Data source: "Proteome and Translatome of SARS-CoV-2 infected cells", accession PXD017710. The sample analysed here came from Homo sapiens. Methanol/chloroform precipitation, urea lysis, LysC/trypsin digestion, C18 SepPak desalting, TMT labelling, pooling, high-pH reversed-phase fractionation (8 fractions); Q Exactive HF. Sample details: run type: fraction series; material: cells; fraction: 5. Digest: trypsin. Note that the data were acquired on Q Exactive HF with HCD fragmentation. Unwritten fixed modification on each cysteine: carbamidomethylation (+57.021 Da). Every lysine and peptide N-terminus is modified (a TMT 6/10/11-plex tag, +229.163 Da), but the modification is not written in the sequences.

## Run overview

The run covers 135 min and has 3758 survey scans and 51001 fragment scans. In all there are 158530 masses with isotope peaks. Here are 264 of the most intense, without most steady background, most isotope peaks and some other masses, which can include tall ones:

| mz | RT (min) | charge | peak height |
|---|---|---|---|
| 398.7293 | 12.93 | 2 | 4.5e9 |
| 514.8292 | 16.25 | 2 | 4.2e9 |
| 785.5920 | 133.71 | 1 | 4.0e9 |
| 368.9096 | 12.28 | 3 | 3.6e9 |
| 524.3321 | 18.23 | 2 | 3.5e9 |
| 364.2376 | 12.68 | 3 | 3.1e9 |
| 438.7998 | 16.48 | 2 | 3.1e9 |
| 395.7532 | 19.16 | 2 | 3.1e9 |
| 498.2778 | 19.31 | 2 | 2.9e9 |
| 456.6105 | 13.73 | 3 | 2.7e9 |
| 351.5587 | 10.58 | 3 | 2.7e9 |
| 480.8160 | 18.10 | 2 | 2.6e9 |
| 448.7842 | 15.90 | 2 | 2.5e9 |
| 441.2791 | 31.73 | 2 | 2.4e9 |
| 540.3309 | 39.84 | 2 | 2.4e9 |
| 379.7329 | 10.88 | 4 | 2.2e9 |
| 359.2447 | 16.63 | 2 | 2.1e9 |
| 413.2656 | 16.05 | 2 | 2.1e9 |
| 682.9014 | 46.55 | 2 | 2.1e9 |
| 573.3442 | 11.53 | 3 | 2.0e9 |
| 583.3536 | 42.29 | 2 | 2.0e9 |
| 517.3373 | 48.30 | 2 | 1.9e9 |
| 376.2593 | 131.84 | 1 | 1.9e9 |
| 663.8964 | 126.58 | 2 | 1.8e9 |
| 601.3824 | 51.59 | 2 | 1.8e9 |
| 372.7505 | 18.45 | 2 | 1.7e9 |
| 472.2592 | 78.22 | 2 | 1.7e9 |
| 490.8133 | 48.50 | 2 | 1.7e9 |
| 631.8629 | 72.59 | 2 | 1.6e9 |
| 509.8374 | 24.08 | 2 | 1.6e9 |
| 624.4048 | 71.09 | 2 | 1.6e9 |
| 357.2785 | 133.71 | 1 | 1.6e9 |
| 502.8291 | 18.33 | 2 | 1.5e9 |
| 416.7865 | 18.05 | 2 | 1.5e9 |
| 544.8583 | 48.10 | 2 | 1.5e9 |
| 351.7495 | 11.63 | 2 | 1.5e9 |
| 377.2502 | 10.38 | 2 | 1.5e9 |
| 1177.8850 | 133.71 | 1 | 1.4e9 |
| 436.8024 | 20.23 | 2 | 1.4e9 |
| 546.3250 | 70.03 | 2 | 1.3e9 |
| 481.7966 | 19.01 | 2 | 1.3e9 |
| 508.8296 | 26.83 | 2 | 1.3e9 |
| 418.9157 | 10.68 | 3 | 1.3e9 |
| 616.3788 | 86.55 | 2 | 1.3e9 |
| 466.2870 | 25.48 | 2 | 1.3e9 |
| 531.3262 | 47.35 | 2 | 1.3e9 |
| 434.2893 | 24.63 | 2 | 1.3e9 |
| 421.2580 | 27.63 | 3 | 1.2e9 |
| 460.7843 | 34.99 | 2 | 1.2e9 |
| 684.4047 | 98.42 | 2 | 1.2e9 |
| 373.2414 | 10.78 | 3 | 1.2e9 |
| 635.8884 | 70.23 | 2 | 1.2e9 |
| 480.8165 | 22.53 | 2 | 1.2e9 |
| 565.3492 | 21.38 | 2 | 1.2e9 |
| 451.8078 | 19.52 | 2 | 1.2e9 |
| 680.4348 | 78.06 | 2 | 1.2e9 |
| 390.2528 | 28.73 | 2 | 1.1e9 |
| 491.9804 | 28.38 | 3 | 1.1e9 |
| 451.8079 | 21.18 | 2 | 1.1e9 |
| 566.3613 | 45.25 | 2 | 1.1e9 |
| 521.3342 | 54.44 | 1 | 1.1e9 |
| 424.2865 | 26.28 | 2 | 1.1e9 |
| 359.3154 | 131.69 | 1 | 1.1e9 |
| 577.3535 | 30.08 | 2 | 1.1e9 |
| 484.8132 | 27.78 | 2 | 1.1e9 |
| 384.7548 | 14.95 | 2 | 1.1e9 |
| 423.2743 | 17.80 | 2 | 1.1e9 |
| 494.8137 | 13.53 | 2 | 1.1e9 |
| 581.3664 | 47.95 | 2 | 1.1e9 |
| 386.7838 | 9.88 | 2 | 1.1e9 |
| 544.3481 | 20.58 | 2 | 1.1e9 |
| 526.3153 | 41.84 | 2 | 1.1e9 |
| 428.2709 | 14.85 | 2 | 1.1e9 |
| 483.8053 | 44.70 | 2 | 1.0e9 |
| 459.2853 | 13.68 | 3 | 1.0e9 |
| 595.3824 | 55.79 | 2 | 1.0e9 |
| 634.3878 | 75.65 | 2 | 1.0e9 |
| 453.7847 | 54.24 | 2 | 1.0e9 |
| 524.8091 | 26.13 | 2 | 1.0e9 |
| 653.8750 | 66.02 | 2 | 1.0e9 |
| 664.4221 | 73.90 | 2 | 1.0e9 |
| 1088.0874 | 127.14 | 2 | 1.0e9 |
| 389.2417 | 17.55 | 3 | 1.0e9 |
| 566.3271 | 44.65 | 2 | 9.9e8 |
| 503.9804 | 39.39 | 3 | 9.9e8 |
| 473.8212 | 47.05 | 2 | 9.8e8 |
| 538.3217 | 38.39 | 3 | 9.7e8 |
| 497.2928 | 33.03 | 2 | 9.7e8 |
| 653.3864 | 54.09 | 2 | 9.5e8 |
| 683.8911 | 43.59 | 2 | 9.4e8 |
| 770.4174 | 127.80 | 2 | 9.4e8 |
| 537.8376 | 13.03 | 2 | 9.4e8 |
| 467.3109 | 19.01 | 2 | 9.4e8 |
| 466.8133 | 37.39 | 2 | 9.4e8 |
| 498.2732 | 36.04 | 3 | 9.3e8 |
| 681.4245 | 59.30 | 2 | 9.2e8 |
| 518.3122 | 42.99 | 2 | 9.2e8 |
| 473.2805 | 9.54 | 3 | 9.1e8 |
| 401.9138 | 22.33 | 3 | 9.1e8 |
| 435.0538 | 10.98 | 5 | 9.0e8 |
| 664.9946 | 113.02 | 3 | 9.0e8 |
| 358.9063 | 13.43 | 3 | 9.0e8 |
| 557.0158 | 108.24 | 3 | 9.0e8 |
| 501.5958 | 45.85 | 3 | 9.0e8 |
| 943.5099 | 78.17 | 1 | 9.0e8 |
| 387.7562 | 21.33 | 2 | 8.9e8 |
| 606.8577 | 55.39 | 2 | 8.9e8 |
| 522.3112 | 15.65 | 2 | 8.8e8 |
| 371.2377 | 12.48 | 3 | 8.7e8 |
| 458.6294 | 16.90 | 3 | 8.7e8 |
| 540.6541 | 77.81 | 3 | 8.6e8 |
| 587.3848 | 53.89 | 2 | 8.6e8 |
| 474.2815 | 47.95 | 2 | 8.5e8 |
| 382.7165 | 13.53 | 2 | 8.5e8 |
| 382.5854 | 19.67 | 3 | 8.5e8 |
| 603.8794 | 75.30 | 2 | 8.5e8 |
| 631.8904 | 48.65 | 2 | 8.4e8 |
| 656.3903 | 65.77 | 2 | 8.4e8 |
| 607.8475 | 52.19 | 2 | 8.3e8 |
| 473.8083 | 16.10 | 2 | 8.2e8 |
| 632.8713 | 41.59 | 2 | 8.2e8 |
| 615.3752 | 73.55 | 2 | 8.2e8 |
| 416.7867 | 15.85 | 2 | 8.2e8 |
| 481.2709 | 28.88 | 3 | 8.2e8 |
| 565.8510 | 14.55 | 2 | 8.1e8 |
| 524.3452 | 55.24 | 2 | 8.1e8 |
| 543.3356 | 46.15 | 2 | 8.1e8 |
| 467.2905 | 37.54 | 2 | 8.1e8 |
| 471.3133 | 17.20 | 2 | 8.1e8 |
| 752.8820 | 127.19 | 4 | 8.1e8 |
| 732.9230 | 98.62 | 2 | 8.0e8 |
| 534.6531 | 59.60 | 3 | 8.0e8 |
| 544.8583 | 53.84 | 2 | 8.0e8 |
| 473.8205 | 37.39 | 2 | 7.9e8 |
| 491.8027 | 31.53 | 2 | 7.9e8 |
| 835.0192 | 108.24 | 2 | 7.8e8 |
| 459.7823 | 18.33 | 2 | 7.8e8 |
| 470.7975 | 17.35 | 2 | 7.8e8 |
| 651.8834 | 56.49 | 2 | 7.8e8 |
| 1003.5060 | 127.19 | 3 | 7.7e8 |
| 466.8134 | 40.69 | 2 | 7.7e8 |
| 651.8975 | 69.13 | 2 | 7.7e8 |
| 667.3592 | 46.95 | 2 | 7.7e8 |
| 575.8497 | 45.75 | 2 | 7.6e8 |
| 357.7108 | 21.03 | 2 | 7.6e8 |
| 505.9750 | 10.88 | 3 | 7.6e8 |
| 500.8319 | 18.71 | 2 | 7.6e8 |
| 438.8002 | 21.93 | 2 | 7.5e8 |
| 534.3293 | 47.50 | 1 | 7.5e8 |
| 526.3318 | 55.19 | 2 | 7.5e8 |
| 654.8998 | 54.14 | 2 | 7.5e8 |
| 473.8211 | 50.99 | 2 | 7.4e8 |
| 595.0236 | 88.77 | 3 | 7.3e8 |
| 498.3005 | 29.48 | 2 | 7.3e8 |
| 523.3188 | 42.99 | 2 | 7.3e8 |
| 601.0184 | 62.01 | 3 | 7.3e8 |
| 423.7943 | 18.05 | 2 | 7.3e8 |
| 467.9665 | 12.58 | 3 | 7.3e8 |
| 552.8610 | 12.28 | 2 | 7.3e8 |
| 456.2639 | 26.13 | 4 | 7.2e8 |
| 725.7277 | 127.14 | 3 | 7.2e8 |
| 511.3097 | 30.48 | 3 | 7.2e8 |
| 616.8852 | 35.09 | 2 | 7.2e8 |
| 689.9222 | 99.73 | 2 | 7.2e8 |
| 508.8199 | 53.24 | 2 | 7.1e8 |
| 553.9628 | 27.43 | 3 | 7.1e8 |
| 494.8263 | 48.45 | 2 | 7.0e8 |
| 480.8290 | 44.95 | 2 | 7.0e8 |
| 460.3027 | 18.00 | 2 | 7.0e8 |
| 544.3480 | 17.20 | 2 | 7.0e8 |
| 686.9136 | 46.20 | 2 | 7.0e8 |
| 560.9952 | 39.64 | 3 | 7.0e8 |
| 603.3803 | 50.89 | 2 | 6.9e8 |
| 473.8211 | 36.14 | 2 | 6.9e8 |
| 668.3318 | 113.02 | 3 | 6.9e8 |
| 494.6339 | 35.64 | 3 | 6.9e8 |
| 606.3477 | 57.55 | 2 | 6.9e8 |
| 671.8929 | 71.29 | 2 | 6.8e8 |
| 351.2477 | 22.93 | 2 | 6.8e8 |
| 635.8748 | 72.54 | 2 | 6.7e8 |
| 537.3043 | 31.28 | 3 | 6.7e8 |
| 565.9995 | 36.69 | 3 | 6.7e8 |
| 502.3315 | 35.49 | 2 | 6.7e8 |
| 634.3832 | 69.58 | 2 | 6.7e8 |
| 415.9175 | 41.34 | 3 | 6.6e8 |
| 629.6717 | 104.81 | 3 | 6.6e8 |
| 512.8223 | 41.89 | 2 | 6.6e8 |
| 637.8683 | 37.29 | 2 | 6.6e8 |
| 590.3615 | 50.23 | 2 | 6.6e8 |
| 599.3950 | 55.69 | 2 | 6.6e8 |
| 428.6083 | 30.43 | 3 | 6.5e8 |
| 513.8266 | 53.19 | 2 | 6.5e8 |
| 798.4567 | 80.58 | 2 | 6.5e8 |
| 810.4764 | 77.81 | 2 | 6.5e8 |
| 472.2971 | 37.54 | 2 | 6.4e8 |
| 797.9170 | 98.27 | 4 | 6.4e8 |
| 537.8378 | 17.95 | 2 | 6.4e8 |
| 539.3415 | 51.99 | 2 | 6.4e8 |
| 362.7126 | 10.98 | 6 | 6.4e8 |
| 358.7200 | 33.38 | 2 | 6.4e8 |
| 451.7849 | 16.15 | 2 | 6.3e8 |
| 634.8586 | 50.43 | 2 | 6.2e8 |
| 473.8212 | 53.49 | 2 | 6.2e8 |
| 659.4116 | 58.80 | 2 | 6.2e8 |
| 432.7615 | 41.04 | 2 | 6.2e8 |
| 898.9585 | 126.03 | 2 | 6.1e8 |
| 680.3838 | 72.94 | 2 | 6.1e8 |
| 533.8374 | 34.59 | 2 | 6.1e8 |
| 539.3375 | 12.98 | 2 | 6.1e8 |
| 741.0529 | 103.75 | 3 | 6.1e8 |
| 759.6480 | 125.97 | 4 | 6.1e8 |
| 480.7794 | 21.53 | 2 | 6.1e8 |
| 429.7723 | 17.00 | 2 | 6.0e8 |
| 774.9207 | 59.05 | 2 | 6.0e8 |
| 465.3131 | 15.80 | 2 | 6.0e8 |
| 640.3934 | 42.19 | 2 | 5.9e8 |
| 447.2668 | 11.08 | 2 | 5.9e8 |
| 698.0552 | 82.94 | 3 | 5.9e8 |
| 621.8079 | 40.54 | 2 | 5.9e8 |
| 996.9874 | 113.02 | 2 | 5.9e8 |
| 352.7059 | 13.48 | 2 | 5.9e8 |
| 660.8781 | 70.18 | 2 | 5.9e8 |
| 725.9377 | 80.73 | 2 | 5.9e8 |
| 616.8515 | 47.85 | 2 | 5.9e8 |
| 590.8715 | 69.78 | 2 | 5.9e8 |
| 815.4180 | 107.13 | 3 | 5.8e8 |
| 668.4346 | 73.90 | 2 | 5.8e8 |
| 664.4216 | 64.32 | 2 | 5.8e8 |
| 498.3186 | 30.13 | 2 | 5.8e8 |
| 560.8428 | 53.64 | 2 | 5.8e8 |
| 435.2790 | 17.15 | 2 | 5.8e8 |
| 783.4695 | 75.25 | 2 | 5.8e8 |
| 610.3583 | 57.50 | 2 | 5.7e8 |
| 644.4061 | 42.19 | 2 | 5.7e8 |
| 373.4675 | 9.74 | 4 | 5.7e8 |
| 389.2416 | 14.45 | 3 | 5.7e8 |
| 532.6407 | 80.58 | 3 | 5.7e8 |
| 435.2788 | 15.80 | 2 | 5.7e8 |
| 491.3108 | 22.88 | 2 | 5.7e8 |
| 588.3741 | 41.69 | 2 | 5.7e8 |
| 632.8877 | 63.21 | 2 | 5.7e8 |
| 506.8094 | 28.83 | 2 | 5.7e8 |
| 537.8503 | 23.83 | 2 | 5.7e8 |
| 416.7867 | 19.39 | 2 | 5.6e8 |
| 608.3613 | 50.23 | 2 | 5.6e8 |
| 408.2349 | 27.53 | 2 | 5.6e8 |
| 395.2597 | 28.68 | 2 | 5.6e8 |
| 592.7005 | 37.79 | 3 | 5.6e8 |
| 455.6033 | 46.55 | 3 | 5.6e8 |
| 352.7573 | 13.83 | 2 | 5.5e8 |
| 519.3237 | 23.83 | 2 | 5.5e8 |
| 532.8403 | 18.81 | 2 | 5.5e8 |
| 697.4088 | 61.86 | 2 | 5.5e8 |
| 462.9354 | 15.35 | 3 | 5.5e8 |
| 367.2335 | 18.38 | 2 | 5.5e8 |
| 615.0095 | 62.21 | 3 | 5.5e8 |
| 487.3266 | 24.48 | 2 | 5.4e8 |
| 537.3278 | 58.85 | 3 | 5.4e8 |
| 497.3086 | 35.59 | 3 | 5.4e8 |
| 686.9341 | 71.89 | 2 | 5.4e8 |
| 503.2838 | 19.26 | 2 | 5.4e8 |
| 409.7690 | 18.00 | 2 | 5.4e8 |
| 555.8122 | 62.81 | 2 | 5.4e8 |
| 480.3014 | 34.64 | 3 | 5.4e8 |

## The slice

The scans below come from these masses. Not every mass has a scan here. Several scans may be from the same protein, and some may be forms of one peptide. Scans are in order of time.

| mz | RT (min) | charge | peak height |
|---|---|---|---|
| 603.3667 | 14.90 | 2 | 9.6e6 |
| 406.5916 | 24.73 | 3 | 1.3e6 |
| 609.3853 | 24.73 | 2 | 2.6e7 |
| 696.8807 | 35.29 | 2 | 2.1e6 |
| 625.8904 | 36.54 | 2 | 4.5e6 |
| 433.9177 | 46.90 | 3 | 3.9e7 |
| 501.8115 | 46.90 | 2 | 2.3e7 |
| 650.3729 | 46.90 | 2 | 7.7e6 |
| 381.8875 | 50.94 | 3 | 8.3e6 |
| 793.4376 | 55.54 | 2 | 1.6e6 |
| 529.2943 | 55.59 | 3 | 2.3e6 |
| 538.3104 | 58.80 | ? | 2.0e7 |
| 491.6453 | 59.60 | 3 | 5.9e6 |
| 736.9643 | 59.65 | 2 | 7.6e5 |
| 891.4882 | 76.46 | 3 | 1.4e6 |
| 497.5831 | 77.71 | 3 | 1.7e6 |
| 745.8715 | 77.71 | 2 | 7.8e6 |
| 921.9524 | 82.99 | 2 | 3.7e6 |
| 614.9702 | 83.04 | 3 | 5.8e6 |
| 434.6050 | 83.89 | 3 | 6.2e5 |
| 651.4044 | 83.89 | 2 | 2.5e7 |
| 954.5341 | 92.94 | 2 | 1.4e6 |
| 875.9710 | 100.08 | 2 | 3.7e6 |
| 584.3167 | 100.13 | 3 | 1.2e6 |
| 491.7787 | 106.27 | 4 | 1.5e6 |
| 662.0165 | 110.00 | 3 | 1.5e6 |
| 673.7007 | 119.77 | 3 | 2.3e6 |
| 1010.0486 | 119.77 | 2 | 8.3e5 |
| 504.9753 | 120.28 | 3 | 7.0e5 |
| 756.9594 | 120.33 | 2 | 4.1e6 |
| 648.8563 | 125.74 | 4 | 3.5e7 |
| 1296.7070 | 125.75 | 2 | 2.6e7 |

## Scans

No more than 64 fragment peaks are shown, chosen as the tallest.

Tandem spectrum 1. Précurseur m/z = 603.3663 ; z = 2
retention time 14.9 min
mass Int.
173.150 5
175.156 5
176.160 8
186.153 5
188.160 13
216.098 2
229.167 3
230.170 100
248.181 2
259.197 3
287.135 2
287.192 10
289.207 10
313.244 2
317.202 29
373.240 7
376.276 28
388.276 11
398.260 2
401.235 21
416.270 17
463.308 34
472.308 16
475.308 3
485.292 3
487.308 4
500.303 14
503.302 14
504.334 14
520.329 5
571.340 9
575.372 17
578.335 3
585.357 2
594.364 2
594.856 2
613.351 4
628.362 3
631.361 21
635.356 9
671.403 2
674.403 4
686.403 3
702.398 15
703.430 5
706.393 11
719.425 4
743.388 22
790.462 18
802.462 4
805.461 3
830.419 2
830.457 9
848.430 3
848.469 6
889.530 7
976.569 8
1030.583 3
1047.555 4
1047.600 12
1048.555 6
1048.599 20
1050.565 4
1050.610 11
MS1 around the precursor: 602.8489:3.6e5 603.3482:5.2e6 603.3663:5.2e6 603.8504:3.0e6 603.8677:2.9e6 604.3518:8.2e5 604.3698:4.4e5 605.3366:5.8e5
Sequence: SVAASGAGK
Confidence in the match: fairly confident, 95%
Lower-ranked matches: n/a
Peaks accounted for: 216.098 int ASG, 230.170 whole tag, 287.135 int AASG, 289.207 a1, 317.202 b1, 376.276 y1, 388.276 a2, 398.260 b2-H2O, 416.270 b2, 487.308 b3, 504.334 y3, 594.364 parent-H2O++, 594.856 parent-NH3++, 631.361 y5-NH3, 674.403 a6, 702.398 b6, 719.425 y6, 790.462 y7, 802.462 a8, 830.457 b8, 889.530 y8
Probable co-eluting peptide: GNVAGDSK (2+, m/z 603.35): 401.235 b2, 463.308 y2, 500.303 b3, 571.340 b4, 578.335 y3, 628.362 b5, 635.356 y4, 706.393 y5, 743.388 b6, 805.461 y6, 830.419 b7

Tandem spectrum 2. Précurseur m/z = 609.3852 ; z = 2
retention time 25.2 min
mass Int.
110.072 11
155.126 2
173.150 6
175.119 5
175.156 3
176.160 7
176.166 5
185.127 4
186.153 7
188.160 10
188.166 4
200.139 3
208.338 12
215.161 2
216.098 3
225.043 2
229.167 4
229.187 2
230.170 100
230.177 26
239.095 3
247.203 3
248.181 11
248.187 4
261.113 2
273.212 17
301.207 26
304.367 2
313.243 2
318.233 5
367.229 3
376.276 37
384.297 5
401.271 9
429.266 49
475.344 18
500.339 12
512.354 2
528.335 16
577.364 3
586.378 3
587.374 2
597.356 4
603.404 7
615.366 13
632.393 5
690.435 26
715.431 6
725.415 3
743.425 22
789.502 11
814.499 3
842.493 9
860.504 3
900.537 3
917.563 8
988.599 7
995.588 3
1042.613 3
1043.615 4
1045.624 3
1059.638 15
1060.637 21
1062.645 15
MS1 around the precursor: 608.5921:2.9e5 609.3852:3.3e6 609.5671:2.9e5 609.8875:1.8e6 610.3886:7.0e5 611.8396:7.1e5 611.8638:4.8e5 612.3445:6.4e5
Sequence: AQVSQVK
Confidence in the match: confident, 99%
Lower-ranked matches: n/a
Peaks accounted for: 216.098 int SQ, 230.170 whole tag, 273.212 a1, 301.207 b1, 376.276 y1, 401.271 a2, 429.266 b2, 475.344 y2, 500.339 a3, 528.335 b3, 586.378 y3-NH3, 587.374 a4, 597.356 b4-H2O, 603.404 y3, 615.366 b4, 690.435 y4, 715.431 a5, 725.415 b5-H2O, 743.425 b5, 789.502 y5, 814.499 a6, 842.493 b6, 900.537 y6-NH3, 917.563 y6

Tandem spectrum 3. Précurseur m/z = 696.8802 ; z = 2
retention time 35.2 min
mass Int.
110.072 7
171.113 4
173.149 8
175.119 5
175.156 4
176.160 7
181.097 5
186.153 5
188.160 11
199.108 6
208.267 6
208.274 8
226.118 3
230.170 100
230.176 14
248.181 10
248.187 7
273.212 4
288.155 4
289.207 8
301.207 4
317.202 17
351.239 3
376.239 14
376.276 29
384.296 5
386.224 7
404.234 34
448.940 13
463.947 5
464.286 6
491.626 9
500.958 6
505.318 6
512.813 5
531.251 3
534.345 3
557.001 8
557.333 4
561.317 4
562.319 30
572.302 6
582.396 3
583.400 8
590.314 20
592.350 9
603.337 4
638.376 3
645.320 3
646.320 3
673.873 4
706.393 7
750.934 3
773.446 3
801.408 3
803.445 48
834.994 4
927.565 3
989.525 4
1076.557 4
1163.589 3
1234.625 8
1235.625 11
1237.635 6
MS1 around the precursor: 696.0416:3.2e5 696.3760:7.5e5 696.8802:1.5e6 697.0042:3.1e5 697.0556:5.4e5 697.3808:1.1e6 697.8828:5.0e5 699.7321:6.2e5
Sequence: SSWPNSEK
Confidence in the match: confident, 99%
Lower-ranked matches: n/a
Peaks accounted for: 230.170 whole tag, 289.207 a1, 317.202 b1, 376.239 a2, 376.276 y1, 386.224 b2-H2O, 404.234 b2, 505.318 y2, 562.319 a3, 572.302 b3-H2O, 590.314 b3, 592.350 y3, 706.393 y4, 801.408 b5, 803.445 y5, 989.525 y6, 1076.557 y7

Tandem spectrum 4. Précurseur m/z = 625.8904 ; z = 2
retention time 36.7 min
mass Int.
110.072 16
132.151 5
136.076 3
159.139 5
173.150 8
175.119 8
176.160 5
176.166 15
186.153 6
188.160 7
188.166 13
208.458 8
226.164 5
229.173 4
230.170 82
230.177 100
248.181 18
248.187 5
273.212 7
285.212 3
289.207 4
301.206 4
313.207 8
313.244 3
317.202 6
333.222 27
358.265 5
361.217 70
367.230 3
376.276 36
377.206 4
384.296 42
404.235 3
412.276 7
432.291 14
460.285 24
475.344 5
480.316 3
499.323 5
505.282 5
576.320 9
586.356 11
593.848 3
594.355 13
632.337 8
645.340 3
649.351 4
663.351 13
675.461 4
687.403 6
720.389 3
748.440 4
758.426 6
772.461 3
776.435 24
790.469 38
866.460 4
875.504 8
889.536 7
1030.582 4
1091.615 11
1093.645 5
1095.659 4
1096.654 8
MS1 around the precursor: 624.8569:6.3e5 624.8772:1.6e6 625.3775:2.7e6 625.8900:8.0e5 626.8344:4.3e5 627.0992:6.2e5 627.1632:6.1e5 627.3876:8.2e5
Sequence: SSTASLVK
Confidence in the match: confident, 99%
Lower-ranked matches: n/a
Peaks accounted for: 230.170 whole tag, 289.207 a1, 317.202 b1, 358.265 y1-H2O, 376.276 y1, 404.235 b2, 475.344 y2, 505.282 b3, 576.320 b4, 645.340 b5-H2O, 663.351 b5, 675.461 y4, 748.440 a6, 758.426 b6-H2O, 776.435 b6, 875.504 b7

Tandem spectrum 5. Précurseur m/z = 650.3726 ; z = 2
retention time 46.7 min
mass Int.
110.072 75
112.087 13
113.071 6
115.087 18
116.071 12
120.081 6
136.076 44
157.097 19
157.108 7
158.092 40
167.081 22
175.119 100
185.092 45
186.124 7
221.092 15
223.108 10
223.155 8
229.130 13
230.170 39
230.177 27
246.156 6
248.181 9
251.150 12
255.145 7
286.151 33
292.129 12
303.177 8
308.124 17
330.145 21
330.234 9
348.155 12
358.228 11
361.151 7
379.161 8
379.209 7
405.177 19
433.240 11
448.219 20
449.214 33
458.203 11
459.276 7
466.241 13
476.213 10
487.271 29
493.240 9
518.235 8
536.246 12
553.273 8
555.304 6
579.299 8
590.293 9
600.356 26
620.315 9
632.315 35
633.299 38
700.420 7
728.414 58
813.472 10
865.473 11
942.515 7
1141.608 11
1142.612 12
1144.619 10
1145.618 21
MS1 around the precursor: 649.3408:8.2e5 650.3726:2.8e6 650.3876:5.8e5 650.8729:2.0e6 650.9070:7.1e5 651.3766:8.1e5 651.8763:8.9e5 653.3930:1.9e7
Sequence: QEIQHLFR
Confidence in the match: confident, 99%
Lower-ranked matches: n/a
Peaks accounted for: 110.072 immonium H, 112.087 immonium R-NH3, 120.081 immonium F, 157.108 y1-H2O, 158.092 y1-NH3, 175.119 y1, 230.170 whole tag, 330.234 a1, 358.228 b1, 379.209 int IQH, 433.240 b5++, 459.276 a2, 487.271 b2, 555.304 y4-NH3, 600.356 b3, 700.420 a4, 728.414 b4, 813.472 y6, 865.473 b5, 942.515 y7

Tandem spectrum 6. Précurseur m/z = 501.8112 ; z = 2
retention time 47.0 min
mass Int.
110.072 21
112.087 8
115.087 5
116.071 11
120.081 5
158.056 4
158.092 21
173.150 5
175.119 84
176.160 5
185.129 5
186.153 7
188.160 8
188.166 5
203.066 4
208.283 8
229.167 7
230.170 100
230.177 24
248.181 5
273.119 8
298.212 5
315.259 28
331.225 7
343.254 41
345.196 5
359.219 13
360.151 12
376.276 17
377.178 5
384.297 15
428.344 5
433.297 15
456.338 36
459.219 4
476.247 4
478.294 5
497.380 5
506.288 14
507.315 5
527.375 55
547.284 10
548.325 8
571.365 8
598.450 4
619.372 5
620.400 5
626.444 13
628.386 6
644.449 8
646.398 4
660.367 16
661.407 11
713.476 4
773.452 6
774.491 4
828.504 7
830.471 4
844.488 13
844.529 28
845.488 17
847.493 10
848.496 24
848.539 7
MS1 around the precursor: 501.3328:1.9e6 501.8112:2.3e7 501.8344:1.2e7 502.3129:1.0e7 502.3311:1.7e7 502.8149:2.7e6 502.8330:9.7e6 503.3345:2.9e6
Sequence: LLAVSDR
Confidence in the match: confident, 99%
Lower-ranked matches: n/a
Peaks accounted for: 112.087 immonium R-NH3, 158.092 y1-NH3, 175.119 y1, 185.129 int LA, 203.066 int SD, 230.170 whole tag, 273.119 y2-NH3, 315.259 a1, 343.254 b1, 360.151 y3-NH3, 377.178 y3, 428.344 a2, 456.338 b2, 459.219 y4-NH3, 476.247 y4, 527.375 b3, 547.284 y5, 598.450 a4, 626.444 b4, 660.367 y6, 713.476 b5, 828.504 b6

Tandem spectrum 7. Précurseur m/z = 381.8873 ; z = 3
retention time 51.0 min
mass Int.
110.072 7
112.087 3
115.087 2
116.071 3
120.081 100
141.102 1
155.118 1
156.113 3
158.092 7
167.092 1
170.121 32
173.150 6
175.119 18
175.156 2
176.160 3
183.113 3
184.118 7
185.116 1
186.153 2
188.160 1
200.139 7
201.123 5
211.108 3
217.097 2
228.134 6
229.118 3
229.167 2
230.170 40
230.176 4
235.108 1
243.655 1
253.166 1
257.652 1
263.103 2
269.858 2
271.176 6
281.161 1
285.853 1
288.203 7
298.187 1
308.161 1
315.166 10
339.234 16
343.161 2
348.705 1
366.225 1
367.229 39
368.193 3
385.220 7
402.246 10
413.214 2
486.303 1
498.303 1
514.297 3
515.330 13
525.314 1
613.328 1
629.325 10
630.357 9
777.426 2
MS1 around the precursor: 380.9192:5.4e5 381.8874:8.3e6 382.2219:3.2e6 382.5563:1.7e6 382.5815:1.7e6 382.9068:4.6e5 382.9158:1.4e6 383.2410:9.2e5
Sequence: HFDLNLR
Confidence in the match: confident, 99%
Lower-ranked matches: n/a
Peaks accounted for: 110.072 immonium H, 112.087 immonium R-NH3, 120.081 immonium F, 158.092 y1-NH3, 175.119 y1, 184.118 b1++, 200.139 int LN-CO, 201.123 int DL-CO, 228.134 int LN, 229.118 int DL, 230.170 whole tag, 235.108 int FD-CO, 257.652 b2++, 263.103 int FD, 271.176 y2-NH3, 288.203 y2, 315.166 b3++, 339.234 a1, 343.161 int DLN, 367.229 b1, 385.220 y3-NH3, 402.246 y3, 486.303 a2, 498.303 y4-NH3, 514.297 b2, 515.330 y4, 613.328 y5-NH3, 629.325 b3, 630.357 y5, 777.426 y6

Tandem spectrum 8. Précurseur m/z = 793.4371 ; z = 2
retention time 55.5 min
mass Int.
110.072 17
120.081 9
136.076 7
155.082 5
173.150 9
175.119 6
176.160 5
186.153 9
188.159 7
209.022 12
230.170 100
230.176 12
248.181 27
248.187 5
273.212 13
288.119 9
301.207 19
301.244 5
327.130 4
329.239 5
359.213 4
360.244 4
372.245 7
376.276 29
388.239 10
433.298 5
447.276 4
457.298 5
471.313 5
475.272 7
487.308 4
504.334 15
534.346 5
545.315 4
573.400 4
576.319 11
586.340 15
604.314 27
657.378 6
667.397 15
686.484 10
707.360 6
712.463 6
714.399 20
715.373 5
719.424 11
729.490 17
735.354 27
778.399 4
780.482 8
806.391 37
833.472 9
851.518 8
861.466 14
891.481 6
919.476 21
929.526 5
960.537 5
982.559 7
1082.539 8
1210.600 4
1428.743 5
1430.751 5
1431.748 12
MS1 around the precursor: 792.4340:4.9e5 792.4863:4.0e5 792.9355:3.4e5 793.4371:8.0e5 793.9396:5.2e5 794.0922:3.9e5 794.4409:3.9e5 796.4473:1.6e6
Sequence: ASSEMALYQK
Confidence in the match: confident, 99%
Lower-ranked matches: n/a
Peaks accounted for: 136.076 immonium Y, 230.170 whole tag, 273.212 a1, 301.207 b1, 360.244 a2, 376.276 y1, 388.239 b2, 447.276 a3, 475.272 b3, 487.308 y2-NH3, 504.334 y2, 576.319 a4, 604.314 b4, 667.397 y3, 707.360 a5, 735.354 b5, 778.399 a6, 780.482 y4, 806.391 b6, 851.518 y5, 891.481 a7, 919.476 b7, 982.559 y6, 1082.539 b8, 1210.600 b9

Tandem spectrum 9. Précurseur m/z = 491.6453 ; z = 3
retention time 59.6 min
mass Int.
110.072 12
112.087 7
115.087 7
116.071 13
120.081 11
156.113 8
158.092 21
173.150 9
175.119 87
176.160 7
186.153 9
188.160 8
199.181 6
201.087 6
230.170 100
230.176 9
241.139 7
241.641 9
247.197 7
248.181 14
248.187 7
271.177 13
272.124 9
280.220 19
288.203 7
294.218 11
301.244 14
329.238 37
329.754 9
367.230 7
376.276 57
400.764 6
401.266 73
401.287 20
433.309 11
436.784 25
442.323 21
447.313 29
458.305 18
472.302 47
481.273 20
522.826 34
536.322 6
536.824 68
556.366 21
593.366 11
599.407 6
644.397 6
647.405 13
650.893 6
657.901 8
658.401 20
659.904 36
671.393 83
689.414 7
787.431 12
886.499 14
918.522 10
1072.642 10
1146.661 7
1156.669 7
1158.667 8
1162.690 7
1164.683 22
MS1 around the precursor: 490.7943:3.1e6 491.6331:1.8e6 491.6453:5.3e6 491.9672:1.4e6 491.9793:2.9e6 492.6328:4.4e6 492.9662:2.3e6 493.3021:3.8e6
Sequence: KVDAAELLR
Confidence in the match: confident, 99%
Lower-ranked matches: n/a
Peaks accounted for: 112.087 immonium R-NH3, 158.092 y1-NH3, 175.119 y1, 230.170 whole tag, 271.177 y2-NH3, 272.124 int AAE, 288.203 y2, 294.218 b1++, 401.266 b3++, 401.287 y3, 436.784 b4++, 472.302 b5++, 536.824 b6++, 593.366 b7++, 787.431 y7, 886.499 y8, 1072.642 b6

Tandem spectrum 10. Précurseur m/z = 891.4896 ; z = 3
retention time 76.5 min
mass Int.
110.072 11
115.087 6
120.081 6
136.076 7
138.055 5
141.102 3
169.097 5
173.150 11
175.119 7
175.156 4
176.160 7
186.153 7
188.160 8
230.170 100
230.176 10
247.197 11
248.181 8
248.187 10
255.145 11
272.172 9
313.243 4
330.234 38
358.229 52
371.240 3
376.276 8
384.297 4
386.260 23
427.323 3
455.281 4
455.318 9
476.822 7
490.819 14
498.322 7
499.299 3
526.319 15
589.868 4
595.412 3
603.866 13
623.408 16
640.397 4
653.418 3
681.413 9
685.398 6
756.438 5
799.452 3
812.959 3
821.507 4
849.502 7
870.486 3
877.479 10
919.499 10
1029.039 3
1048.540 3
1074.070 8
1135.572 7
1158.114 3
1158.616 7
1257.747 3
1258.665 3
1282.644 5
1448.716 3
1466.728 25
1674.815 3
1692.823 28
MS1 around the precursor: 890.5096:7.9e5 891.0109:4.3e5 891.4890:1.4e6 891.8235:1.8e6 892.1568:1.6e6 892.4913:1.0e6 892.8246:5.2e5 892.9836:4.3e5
Sequence: QPAPKPEPSFSEYASVQVPR
Confidence in the match: confident, 99%
Lower-ranked matches: n/a
Peaks accounted for: 120.081 immonium F, 136.076 immonium Y, 141.102 int PA-CO, 169.097 int PA, 175.119 y1, 230.170 whole tag, 255.145 y2-NH3, 272.172 y2, 330.234 a1, 358.229 b1, 371.240 y3, 427.323 int PK-CO, 455.281 b2, 455.318 int PK, 490.819 b5++, 498.322 a3, 499.299 y4, 526.319 b3, 603.866 b7++, 623.408 int PAPK, 681.413 int PKPE, 685.398 y6, 756.438 y7, 812.959 b11++, 849.502 int PAPKPE, 877.479 b12++, 919.499 y8, 1029.039 b15-H2O++, 1048.540 y9, 1074.070 y17++, 1135.572 y10, 1158.114 y19++, 1158.616 y19++ M+1, 1282.644 y11, 1448.716 y13-H2O, 1466.728 y13, 1674.815 y15-H2O, 1692.823 y15

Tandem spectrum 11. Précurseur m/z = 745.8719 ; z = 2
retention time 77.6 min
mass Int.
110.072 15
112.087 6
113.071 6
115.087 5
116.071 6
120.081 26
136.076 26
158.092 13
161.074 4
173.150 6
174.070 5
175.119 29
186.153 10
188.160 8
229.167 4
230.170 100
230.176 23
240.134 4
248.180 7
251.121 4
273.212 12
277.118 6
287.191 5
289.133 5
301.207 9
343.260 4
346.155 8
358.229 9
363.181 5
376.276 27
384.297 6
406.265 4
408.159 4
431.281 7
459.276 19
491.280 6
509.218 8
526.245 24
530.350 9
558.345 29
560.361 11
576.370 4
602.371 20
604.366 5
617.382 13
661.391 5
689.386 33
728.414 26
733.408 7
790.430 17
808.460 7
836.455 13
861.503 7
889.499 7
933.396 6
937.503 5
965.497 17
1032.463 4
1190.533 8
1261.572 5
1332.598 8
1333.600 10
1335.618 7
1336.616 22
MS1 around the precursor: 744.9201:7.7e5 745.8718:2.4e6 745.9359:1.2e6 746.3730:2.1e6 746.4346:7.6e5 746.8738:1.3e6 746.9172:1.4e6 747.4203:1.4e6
Sequence: AGTVMFEYGMR
Confidence in the match: confident, 99%
Lower-ranked matches: n/a
Peaks accounted for: 112.087 immonium R-NH3, 120.081 immonium F, 136.076 immonium Y, 158.092 y1-NH3, 175.119 y1, 230.170 whole tag, 273.212 a1, 289.133 y2-NH3, 301.207 b1, 346.155 y3-NH3, 358.229 b2, 363.181 y3, 408.159 int MFE, 431.281 a3, 459.276 b3, 509.218 y4-NH3, 526.245 y4, 530.350 a4, 558.345 b4, 661.391 a5, 689.386 b5, 808.460 a6, 836.455 b6, 933.396 y7, 937.503 a7, 965.497 b7, 1032.463 y8, 1190.533 y10

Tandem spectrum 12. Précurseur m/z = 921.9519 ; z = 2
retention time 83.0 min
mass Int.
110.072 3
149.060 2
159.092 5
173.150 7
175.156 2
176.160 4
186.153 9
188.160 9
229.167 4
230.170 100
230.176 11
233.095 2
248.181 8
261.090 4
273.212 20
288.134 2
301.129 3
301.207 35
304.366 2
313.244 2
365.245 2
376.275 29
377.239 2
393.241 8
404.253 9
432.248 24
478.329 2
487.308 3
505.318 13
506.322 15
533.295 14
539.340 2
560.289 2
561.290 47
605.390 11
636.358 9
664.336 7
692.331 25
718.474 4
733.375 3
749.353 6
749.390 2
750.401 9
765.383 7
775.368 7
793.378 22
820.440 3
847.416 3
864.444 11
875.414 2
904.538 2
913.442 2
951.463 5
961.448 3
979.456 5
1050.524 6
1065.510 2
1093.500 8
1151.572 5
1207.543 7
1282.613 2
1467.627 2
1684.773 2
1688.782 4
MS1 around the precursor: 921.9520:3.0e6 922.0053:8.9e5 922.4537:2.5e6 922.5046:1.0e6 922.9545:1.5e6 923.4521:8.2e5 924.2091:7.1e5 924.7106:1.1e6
Sequence: AMEMTWNNMEK
Confidence in the match: confident, 99%
Lower-ranked matches: n/a
Peaks accounted for: 159.092 immonium W, 230.170 whole tag, 233.095 int MT, 261.090 int ME, 273.212 a1, 288.134 int TW, 301.129 int WN, 301.207 b1, 376.275 y1, 404.253 a2, 432.248 b2, 487.308 y2-H2O, 505.318 y2, 533.295 a3, 561.290 b3, 636.358 y3, 664.336 a4, 692.331 b4, 733.375 y4-NH3, 750.401 y4, 765.383 a5, 775.368 b5-H2O, 793.378 b5, 847.416 y5-NH3, 864.444 y5, 913.442 parent-NH3++, 951.463 a6, 961.448 b6-H2O, 979.456 b6, 1050.524 y6, 1065.510 a7, 1093.500 b7, 1151.572 y7, 1207.543 b8, 1282.613 y8, 1467.627 b10

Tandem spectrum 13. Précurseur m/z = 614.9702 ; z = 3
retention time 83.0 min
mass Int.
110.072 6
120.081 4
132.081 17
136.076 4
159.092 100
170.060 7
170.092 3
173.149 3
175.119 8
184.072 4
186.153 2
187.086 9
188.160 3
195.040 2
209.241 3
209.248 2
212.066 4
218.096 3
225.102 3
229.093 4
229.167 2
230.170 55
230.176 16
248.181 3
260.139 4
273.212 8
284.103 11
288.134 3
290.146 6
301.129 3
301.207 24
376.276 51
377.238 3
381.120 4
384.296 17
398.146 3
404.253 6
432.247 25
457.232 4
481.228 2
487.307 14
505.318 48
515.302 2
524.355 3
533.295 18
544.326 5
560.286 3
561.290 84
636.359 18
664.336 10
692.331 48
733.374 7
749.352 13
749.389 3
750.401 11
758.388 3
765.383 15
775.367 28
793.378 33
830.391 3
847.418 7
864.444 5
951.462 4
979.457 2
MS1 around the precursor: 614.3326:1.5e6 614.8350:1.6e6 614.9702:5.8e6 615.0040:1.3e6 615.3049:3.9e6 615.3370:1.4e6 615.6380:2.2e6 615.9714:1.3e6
Same neutral mass as scan 12, in a different charge state and at about the same time. Recurring here: scan 12's b4, b5, b6, y1, y2, y3, y4 and y5.
Sequence: AMEMTWNNMEK
Confidence in the match: confident, 99%
Lower-ranked matches: n/a
Peaks accounted for: 159.092 immonium W, 229.093 int NN, 230.170 whole tag, 260.139 int TW-CO, 273.212 a1, 288.134 int TW, 301.129 int WN, 301.207 b1, 376.276 y1, 404.253 a2, 432.247 b2, 487.307 y2-H2O, 505.318 y2, 533.295 a3, 561.290 b3, 636.359 y3, 664.336 a4, 692.331 b4, 733.374 y4-NH3, 750.401 y4, 765.383 a5, 775.367 b5-H2O, 793.378 b5, 847.418 y5-NH3, 864.444 y5, 951.462 a6, 979.457 b6

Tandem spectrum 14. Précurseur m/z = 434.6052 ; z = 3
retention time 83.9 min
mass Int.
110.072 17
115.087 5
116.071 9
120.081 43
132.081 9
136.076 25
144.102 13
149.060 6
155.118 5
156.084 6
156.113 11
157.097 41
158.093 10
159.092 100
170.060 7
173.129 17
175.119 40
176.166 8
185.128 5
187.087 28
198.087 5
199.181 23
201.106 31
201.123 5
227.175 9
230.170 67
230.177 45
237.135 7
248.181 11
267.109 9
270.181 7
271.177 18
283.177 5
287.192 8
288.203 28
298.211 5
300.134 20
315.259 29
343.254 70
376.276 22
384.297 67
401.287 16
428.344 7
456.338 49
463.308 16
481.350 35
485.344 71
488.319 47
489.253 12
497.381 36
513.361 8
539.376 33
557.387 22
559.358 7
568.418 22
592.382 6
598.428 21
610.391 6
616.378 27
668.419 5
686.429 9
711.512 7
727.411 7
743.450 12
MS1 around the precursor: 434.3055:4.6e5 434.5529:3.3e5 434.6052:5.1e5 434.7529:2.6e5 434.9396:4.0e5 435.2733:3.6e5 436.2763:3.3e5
Sequence: IITEGASILR
Confidence in the match: confident, 99%
Lower-ranked matches: n/a
Peaks accounted for: 158.093 y1-NH3, 175.119 y1, 230.170 whole tag, 271.177 y2-NH3, 288.203 y2, 315.259 a1, 343.254 b1, 401.287 y3, 428.344 a2, 456.338 b2, 488.319 y4, 539.376 b3-H2O, 557.387 b3, 559.358 y5, 616.378 y6, 668.419 b4-H2O, 686.429 b4, 727.411 y7-H2O, 743.450 b5

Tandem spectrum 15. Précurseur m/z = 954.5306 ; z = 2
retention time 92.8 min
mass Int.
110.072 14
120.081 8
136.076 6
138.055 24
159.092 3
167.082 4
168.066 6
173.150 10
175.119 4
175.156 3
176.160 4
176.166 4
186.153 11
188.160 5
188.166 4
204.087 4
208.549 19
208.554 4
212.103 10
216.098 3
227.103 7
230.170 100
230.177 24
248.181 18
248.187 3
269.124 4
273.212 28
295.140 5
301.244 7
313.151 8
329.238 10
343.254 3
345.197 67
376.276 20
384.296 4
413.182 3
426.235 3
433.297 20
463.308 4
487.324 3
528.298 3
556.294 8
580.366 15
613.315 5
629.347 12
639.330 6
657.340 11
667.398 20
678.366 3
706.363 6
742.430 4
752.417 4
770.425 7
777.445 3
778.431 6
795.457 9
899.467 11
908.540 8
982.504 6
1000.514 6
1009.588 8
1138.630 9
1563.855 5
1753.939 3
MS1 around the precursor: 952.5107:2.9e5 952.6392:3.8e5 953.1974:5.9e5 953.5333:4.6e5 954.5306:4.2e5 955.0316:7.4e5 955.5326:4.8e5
Sequence: DPNTIETLQSFGK
Confidence in the match: confident, 99%
Lower-ranked matches: n/a
Peaks accounted for: 120.081 immonium F, 230.170 whole tag, 295.140 int PNT-H2O, 313.151 int PNT, 345.197 b1, 376.276 y1, 426.235 int PNTI, 433.297 y2, 528.298 a3, 556.294 b3, 580.366 y3, 629.347 a4, 639.330 b4-H2O, 657.340 b4, 667.398 y4, 742.430 a5, 752.417 b5-H2O, 770.425 b5, 777.445 y5-H2O, 778.431 y5-NH3, 795.457 y5, 899.467 b6, 908.540 y6, 982.504 b7-H2O, 1000.514 b7, 1009.588 y7, 1138.630 y8, 1563.855 y12

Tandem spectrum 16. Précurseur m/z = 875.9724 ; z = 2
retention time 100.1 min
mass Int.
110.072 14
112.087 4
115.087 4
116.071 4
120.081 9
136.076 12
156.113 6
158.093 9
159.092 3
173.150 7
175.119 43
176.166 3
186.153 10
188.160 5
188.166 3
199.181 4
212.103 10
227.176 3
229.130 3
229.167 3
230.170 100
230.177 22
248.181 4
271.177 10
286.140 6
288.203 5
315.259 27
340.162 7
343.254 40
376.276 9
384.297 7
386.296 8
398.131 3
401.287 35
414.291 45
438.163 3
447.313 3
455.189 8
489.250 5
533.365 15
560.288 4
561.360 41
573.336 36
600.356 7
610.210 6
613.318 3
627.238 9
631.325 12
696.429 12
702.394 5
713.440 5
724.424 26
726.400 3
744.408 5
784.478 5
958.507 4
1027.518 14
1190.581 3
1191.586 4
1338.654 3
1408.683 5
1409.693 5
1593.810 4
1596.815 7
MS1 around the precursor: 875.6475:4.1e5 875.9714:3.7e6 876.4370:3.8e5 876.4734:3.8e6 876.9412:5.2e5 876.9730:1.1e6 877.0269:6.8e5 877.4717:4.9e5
Sequence: LAFYPNQDGDILR
Confidence in the match: confident, 99%
Lower-ranked matches: n/a
Peaks accounted for: 112.087 immonium R-NH3, 120.081 immonium F, 136.076 immonium Y, 158.093 y1-NH3, 175.119 y1, 199.181 int IL-CO, 212.103 int PN, 227.176 int IL, 230.170 whole tag, 271.177 y2-NH3, 286.140 int GDI, 288.203 y2, 315.259 a1, 340.162 int PNQ, 343.254 b1, 386.296 a2, 401.287 y3, 414.291 b2, 455.189 int PNQD, 533.365 a3, 561.360 b3, 573.336 y5, 627.238 int PNQDGD, 696.429 a4, 724.424 b4, 1027.518 y9, 1190.581 y10, 1191.586 y10 M+1, 1408.683 y12, 1409.693 y12 M+1

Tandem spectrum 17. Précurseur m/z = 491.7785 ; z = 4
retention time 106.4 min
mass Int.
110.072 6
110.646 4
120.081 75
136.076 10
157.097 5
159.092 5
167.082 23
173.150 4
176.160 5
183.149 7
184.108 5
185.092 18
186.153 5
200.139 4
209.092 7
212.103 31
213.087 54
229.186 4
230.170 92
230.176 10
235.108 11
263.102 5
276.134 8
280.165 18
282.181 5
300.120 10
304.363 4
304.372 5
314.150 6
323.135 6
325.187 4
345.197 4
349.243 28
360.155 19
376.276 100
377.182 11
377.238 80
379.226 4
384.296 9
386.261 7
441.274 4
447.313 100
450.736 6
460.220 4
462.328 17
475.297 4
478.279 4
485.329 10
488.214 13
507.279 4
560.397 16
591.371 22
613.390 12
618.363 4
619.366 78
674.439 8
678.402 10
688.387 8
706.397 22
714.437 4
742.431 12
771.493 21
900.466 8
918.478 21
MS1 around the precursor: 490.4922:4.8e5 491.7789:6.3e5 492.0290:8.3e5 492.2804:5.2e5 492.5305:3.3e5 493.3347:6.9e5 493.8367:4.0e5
Sequence: FLESPDFQPNIAK
Confidence in the match: confident, 99%
Lower-ranked matches: n/a
Peaks accounted for: 120.081 immonium F, 157.097 int SP-CO, 167.082 int SP-H2O, 184.108 int PN-CO, 185.092 int SP, 212.103 int PN, 213.087 int PD, 230.170 whole tag, 235.108 int DF-CO, 263.102 int DF, 276.134 int FQ, 300.120 int SPD, 325.187 int PNI, 349.243 a1, 360.155 int PDF, 376.276 y1, 377.238 b1, 447.313 y2, 462.328 a2, 488.214 int PDFQ, 560.397 y3, 591.371 a3, 619.366 b3, 674.439 y4, 678.402 a4, 688.387 b4-H2O, 706.397 b4, 771.493 y5, 900.466 b6-H2O, 918.478 b6

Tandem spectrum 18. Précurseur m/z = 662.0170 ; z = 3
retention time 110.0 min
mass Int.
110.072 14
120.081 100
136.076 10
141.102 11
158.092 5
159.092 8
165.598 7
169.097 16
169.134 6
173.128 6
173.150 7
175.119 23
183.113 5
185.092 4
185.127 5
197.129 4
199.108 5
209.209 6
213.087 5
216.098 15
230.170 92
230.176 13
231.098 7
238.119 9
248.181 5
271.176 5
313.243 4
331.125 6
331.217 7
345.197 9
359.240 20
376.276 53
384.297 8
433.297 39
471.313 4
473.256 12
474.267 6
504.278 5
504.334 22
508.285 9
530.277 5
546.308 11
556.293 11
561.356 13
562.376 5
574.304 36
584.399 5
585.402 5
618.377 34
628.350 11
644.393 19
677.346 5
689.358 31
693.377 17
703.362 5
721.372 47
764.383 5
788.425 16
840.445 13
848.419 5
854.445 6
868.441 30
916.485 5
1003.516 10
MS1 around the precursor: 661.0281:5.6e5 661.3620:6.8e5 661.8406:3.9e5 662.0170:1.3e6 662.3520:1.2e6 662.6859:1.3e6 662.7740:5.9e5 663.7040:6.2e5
Sequence: DQTFFLSQVSQDALR
Confidence in the match: confident, 99%
Lower-ranked matches: n/a
Peaks accounted for: 120.081 immonium F, 158.092 y1-NH3, 175.119 y1, 185.127 int AL, 216.098 int SQ, 230.170 whole tag, 271.176 y2-NH3, 331.125 int SQD, 345.197 b1, 359.240 y3, 473.256 b2, 474.267 y4, 546.308 a3, 556.293 b3-H2O, 574.304 b3, 689.358 y6, 693.377 a4, 703.362 b4-H2O, 721.372 b4, 788.425 y7, 840.445 a5, 868.441 b5, 916.485 y8, 1003.516 y9

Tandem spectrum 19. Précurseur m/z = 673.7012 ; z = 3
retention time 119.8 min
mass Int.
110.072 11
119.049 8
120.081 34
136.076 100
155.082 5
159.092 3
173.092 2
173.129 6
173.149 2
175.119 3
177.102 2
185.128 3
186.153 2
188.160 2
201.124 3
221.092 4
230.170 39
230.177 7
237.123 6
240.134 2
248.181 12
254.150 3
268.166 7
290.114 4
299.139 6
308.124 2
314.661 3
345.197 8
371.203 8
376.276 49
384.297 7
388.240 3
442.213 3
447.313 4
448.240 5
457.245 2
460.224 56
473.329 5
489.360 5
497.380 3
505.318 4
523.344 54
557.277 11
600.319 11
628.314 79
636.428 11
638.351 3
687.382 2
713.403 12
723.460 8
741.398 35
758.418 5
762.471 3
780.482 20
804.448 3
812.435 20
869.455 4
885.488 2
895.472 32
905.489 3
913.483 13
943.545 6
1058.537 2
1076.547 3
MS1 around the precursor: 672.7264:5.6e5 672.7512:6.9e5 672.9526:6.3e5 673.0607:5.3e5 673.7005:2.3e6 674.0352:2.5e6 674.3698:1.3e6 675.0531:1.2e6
Sequence: DDPALATYYGSLFK
Confidence in the match: confident, 99%
Lower-ranked matches: n/a
Peaks accounted for: 120.081 immonium F, 136.076 immonium Y, 155.082 int AT-H2O, 173.092 int AT, 173.129 int SL-CO, 185.128 int AL, 201.124 int SL, 221.092 int YG, 230.170 whole tag, 290.114 int YGS-H2O, 308.124 int YGS, 345.197 b1, 376.276 y1, 442.213 b2-H2O, 460.224 b2, 523.344 y2, 557.277 b3, 600.319 a4, 628.314 b4, 636.428 y3, 687.382 y10-H2O++, 713.403 a5, 723.460 y4, 741.398 b5, 762.471 y5-H2O, 780.482 y5, 812.435 b6, 885.488 a7, 895.472 b7-H2O, 913.483 b7, 943.545 y6, 1058.537 b8-H2O, 1076.547 b8

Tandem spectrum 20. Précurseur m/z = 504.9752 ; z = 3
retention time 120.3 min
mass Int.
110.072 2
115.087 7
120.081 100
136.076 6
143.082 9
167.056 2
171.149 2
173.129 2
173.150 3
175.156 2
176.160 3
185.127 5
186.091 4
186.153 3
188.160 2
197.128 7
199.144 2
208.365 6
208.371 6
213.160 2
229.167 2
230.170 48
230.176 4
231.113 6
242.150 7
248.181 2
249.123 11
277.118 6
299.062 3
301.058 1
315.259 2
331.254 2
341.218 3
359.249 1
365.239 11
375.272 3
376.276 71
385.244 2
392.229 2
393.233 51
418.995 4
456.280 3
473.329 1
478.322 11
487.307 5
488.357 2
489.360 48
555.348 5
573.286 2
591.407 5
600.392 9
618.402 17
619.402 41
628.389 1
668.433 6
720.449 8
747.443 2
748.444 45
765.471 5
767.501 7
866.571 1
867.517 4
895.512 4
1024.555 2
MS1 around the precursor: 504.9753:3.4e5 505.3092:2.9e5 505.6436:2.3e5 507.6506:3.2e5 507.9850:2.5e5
Sequence: YLIEFELK
Confidence in the match: confident, 99%
Lower-ranked matches: n/a
Peaks accounted for: 120.081 immonium F, 136.076 immonium Y, 230.170 whole tag, 249.123 int EF-CO, 277.118 int EF, 359.249 y1-NH3, 365.239 a1, 376.276 y1, 393.233 b1, 478.322 a2, 489.360 y2, 591.407 a3, 600.392 y3-H2O, 618.402 y3, 619.402 b3, 720.449 a4, 748.444 b4, 765.471 y4, 867.517 a5, 895.512 b5, 1024.555 b6

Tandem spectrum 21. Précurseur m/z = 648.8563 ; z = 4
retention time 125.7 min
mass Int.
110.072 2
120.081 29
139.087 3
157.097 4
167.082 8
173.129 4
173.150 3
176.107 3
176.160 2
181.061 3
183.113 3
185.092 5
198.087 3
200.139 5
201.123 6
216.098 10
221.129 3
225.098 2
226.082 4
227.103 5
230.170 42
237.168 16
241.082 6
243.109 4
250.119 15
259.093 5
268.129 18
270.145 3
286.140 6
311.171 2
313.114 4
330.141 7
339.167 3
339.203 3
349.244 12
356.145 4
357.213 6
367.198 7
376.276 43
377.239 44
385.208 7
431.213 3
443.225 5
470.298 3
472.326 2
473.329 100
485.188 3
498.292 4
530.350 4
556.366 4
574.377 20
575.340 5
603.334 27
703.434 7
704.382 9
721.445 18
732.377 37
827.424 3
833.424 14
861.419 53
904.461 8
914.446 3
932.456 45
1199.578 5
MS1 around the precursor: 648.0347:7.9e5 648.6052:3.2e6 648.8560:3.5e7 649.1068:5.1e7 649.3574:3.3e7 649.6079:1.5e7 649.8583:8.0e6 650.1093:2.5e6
Sequence: FPEEEAPSTVLSQNLFTPK
Confidence in the match: confident, 99%
Lower-ranked matches: n/a
Peaks accounted for: 120.081 immonium F, 157.097 int PS-CO, 167.082 int PS-H2O, 173.129 int TV-CO, 183.113 int TV-H2O, 185.092 int PS, 198.087 int SQ-H2O, 201.123 int TV, 216.098 int SQ, 227.103 int PE, 230.170 whole tag, 237.168 y2++, 241.082 int EE-H2O, 243.109 int QN, 259.093 int EE, 268.129 int PST-H2O, 286.140 int PST, 330.141 int SQN, 349.244 a1, 356.145 int PEE, 376.276 y1, 377.239 b1, 385.208 int PSTV, 443.225 int LSQN, 473.329 y2, 485.188 int PEEE, 498.292 int PSTVL, 556.366 y3-H2O, 574.377 y3, 575.340 a3, 603.334 b3, 703.434 y4-H2O, 704.382 a4, 721.445 y4, 732.377 b4, 833.424 a5, 861.419 b5, 904.461 a6, 914.446 b6-H2O, 932.456 b6, 1199.578 b9-H2O

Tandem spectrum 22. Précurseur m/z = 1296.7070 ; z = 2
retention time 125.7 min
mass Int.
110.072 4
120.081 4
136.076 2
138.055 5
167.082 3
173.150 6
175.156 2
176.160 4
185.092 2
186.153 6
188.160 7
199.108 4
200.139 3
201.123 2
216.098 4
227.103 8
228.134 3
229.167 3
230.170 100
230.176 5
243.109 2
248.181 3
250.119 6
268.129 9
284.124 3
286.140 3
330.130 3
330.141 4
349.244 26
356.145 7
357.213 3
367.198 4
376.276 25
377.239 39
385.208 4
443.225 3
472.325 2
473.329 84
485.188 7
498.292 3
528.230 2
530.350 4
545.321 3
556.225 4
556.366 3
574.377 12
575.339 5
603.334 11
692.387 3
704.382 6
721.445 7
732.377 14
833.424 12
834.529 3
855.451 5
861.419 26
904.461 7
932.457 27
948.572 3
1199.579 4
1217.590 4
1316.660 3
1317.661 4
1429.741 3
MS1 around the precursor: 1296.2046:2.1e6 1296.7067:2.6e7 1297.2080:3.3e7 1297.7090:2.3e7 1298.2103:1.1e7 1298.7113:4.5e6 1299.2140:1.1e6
The same neutral mass as scan 21, at another charge and at about the same time. The peaks in common include that scan's b3, b4, b5, b6, y1, y2, y3 and y4.
Sequence: FPEEEAPSTVLSQNLFTPK
Confidence in the match: confident, 99%
Lower-ranked matches: n/a
Peaks accounted for: 120.081 immonium F, 167.082 int PS-H2O, 185.092 int PS, 199.108 int TP, 200.139 int NL-CO, 201.123 int TV, 216.098 int SQ, 227.103 int PE, 228.134 int NL, 230.170 whole tag, 243.109 int QN, 268.129 int PST-H2O, 286.140 int PST, 330.130 int EEA, 330.141 int SQN, 349.244 a1, 356.145 int PEE, 376.276 y1, 377.239 b1, 385.208 int PSTV, 443.225 int LSQN, 473.329 y2, 485.188 int PEEE, 498.292 int PSTVL, 556.225 int PEEEA, 556.366 y3-H2O, 574.377 y3, 575.339 a3, 603.334 b3, 704.382 a4, 721.445 y4, 732.377 b4, 833.424 a5, 834.529 y5, 861.419 b5, 904.461 a6, 932.457 b6, 948.572 y6, 1199.579 b9-H2O, 1217.590 b9, 1316.660 b10, 1317.661 b10 M+1, 1429.741 b11

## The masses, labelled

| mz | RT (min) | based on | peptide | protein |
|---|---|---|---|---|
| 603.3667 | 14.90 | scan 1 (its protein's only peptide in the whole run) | SVAASGAGK | TOPAZ1 (rests on one peptide) |
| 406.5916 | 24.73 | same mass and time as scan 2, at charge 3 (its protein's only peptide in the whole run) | AQVSQVK | FCHSD1 (rests on one peptide) |
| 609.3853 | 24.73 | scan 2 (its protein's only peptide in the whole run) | AQVSQVK | FCHSD1 (rests on one peptide) |
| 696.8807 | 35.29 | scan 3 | SSWPNSEK | MYO5B |
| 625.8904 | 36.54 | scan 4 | SSTASLVK | WDR46 |
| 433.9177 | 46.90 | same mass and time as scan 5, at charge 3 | QEIQHLFR | RPN2 |
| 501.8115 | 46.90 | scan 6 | LLAVSDR | PITRM1 |
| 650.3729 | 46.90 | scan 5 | QEIQHLFR | RPN2 |
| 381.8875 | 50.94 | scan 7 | HFDLNLR | WDR46 |
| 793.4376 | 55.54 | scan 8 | ASSEMALYQK | OXA1L |
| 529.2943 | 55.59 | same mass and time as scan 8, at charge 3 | ASSEMALYQK | OXA1L |
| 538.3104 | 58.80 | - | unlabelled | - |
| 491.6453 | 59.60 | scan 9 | KVDAAELLR | NUP160 |
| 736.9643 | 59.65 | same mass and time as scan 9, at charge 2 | KVDAAELLR | NUP160 |
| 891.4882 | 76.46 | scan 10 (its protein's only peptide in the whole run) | QPAPKPEPSFSEYASVQVPR | SIRPA (rests on one peptide) |
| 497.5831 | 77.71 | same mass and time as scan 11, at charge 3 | AGTVMFEYGMR | NUP160 |
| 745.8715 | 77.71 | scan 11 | AGTVMFEYGMR | NUP160 |
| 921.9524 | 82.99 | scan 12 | AMEMTWNNMEK | UBTF |
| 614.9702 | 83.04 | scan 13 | AMEMTWNNMEK | UBTF |
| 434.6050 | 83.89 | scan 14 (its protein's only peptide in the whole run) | IITEGASILR | PPP3CA (or a close relative) (rests on one peptide) |
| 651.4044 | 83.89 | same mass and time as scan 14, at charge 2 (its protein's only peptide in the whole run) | IITEGASILR | PPP3CA (or a close relative) (rests on one peptide) |
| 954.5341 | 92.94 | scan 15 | DPNTIETLQSFGK | PITRM1 |
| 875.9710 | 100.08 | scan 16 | LAFYPNQDGDILR | GAPVD1 |
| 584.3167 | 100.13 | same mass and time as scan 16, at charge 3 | LAFYPNQDGDILR | GAPVD1 |
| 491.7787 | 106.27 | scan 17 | FLESPDFQPNIAK | PPP2R5D (or a close relative) |
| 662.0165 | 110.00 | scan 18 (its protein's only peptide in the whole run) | DQTFFLSQVSQDALR | TRMU (rests on one peptide) |
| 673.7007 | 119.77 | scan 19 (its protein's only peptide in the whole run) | DDPALATYYGSLFK | RIOX2 (rests on one peptide) |
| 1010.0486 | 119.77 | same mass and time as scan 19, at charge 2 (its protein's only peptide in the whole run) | DDPALATYYGSLFK | RIOX2 (rests on one peptide) |
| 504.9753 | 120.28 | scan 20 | YLIEFELK | GAPVD1 |
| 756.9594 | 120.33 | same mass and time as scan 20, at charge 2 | YLIEFELK | GAPVD1 |
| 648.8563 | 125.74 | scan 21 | FPEEEAPSTVLSQNLFTPK | RPN2 |
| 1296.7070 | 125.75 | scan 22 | FPEEEAPSTVLSQNLFTPK | RPN2 |

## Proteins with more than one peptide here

- Scans 4 and 7: 2 peptides of WD repeat-containing protein 46 (WDR46, O15213). These scans cover residues 188-194 and 560-567 of its 610 residues.
- Scans 5, 21 and 22: 2 peptides of Dolichyl-diphosphooligosaccharide--protein glycosyltransferase subunit 2 (RPN2, P04844). These scans cover residues 505-531 of its 631 residues.
- Scans 6 and 15: 2 peptides of Presequence protease, mitochondrial (PITRM1, Q5JRX3). These scans cover residues 925-937 and 1001-1007 of its 1037 residues.
- Scans 9 and 11: 2 peptides of Nuclear pore complex protein Nup160 (NUP160, Q12769). These scans cover residues 1097-1107 and 1331-1339 of its 1436 residues.
- Scans 16 and 20: 2 peptides of GTPase-activating protein and VPS9 domain-containing protein 1 (GAPVD1, Q14C86). These scans cover residues 155-162 and 1328-1340 of its 1478 residues.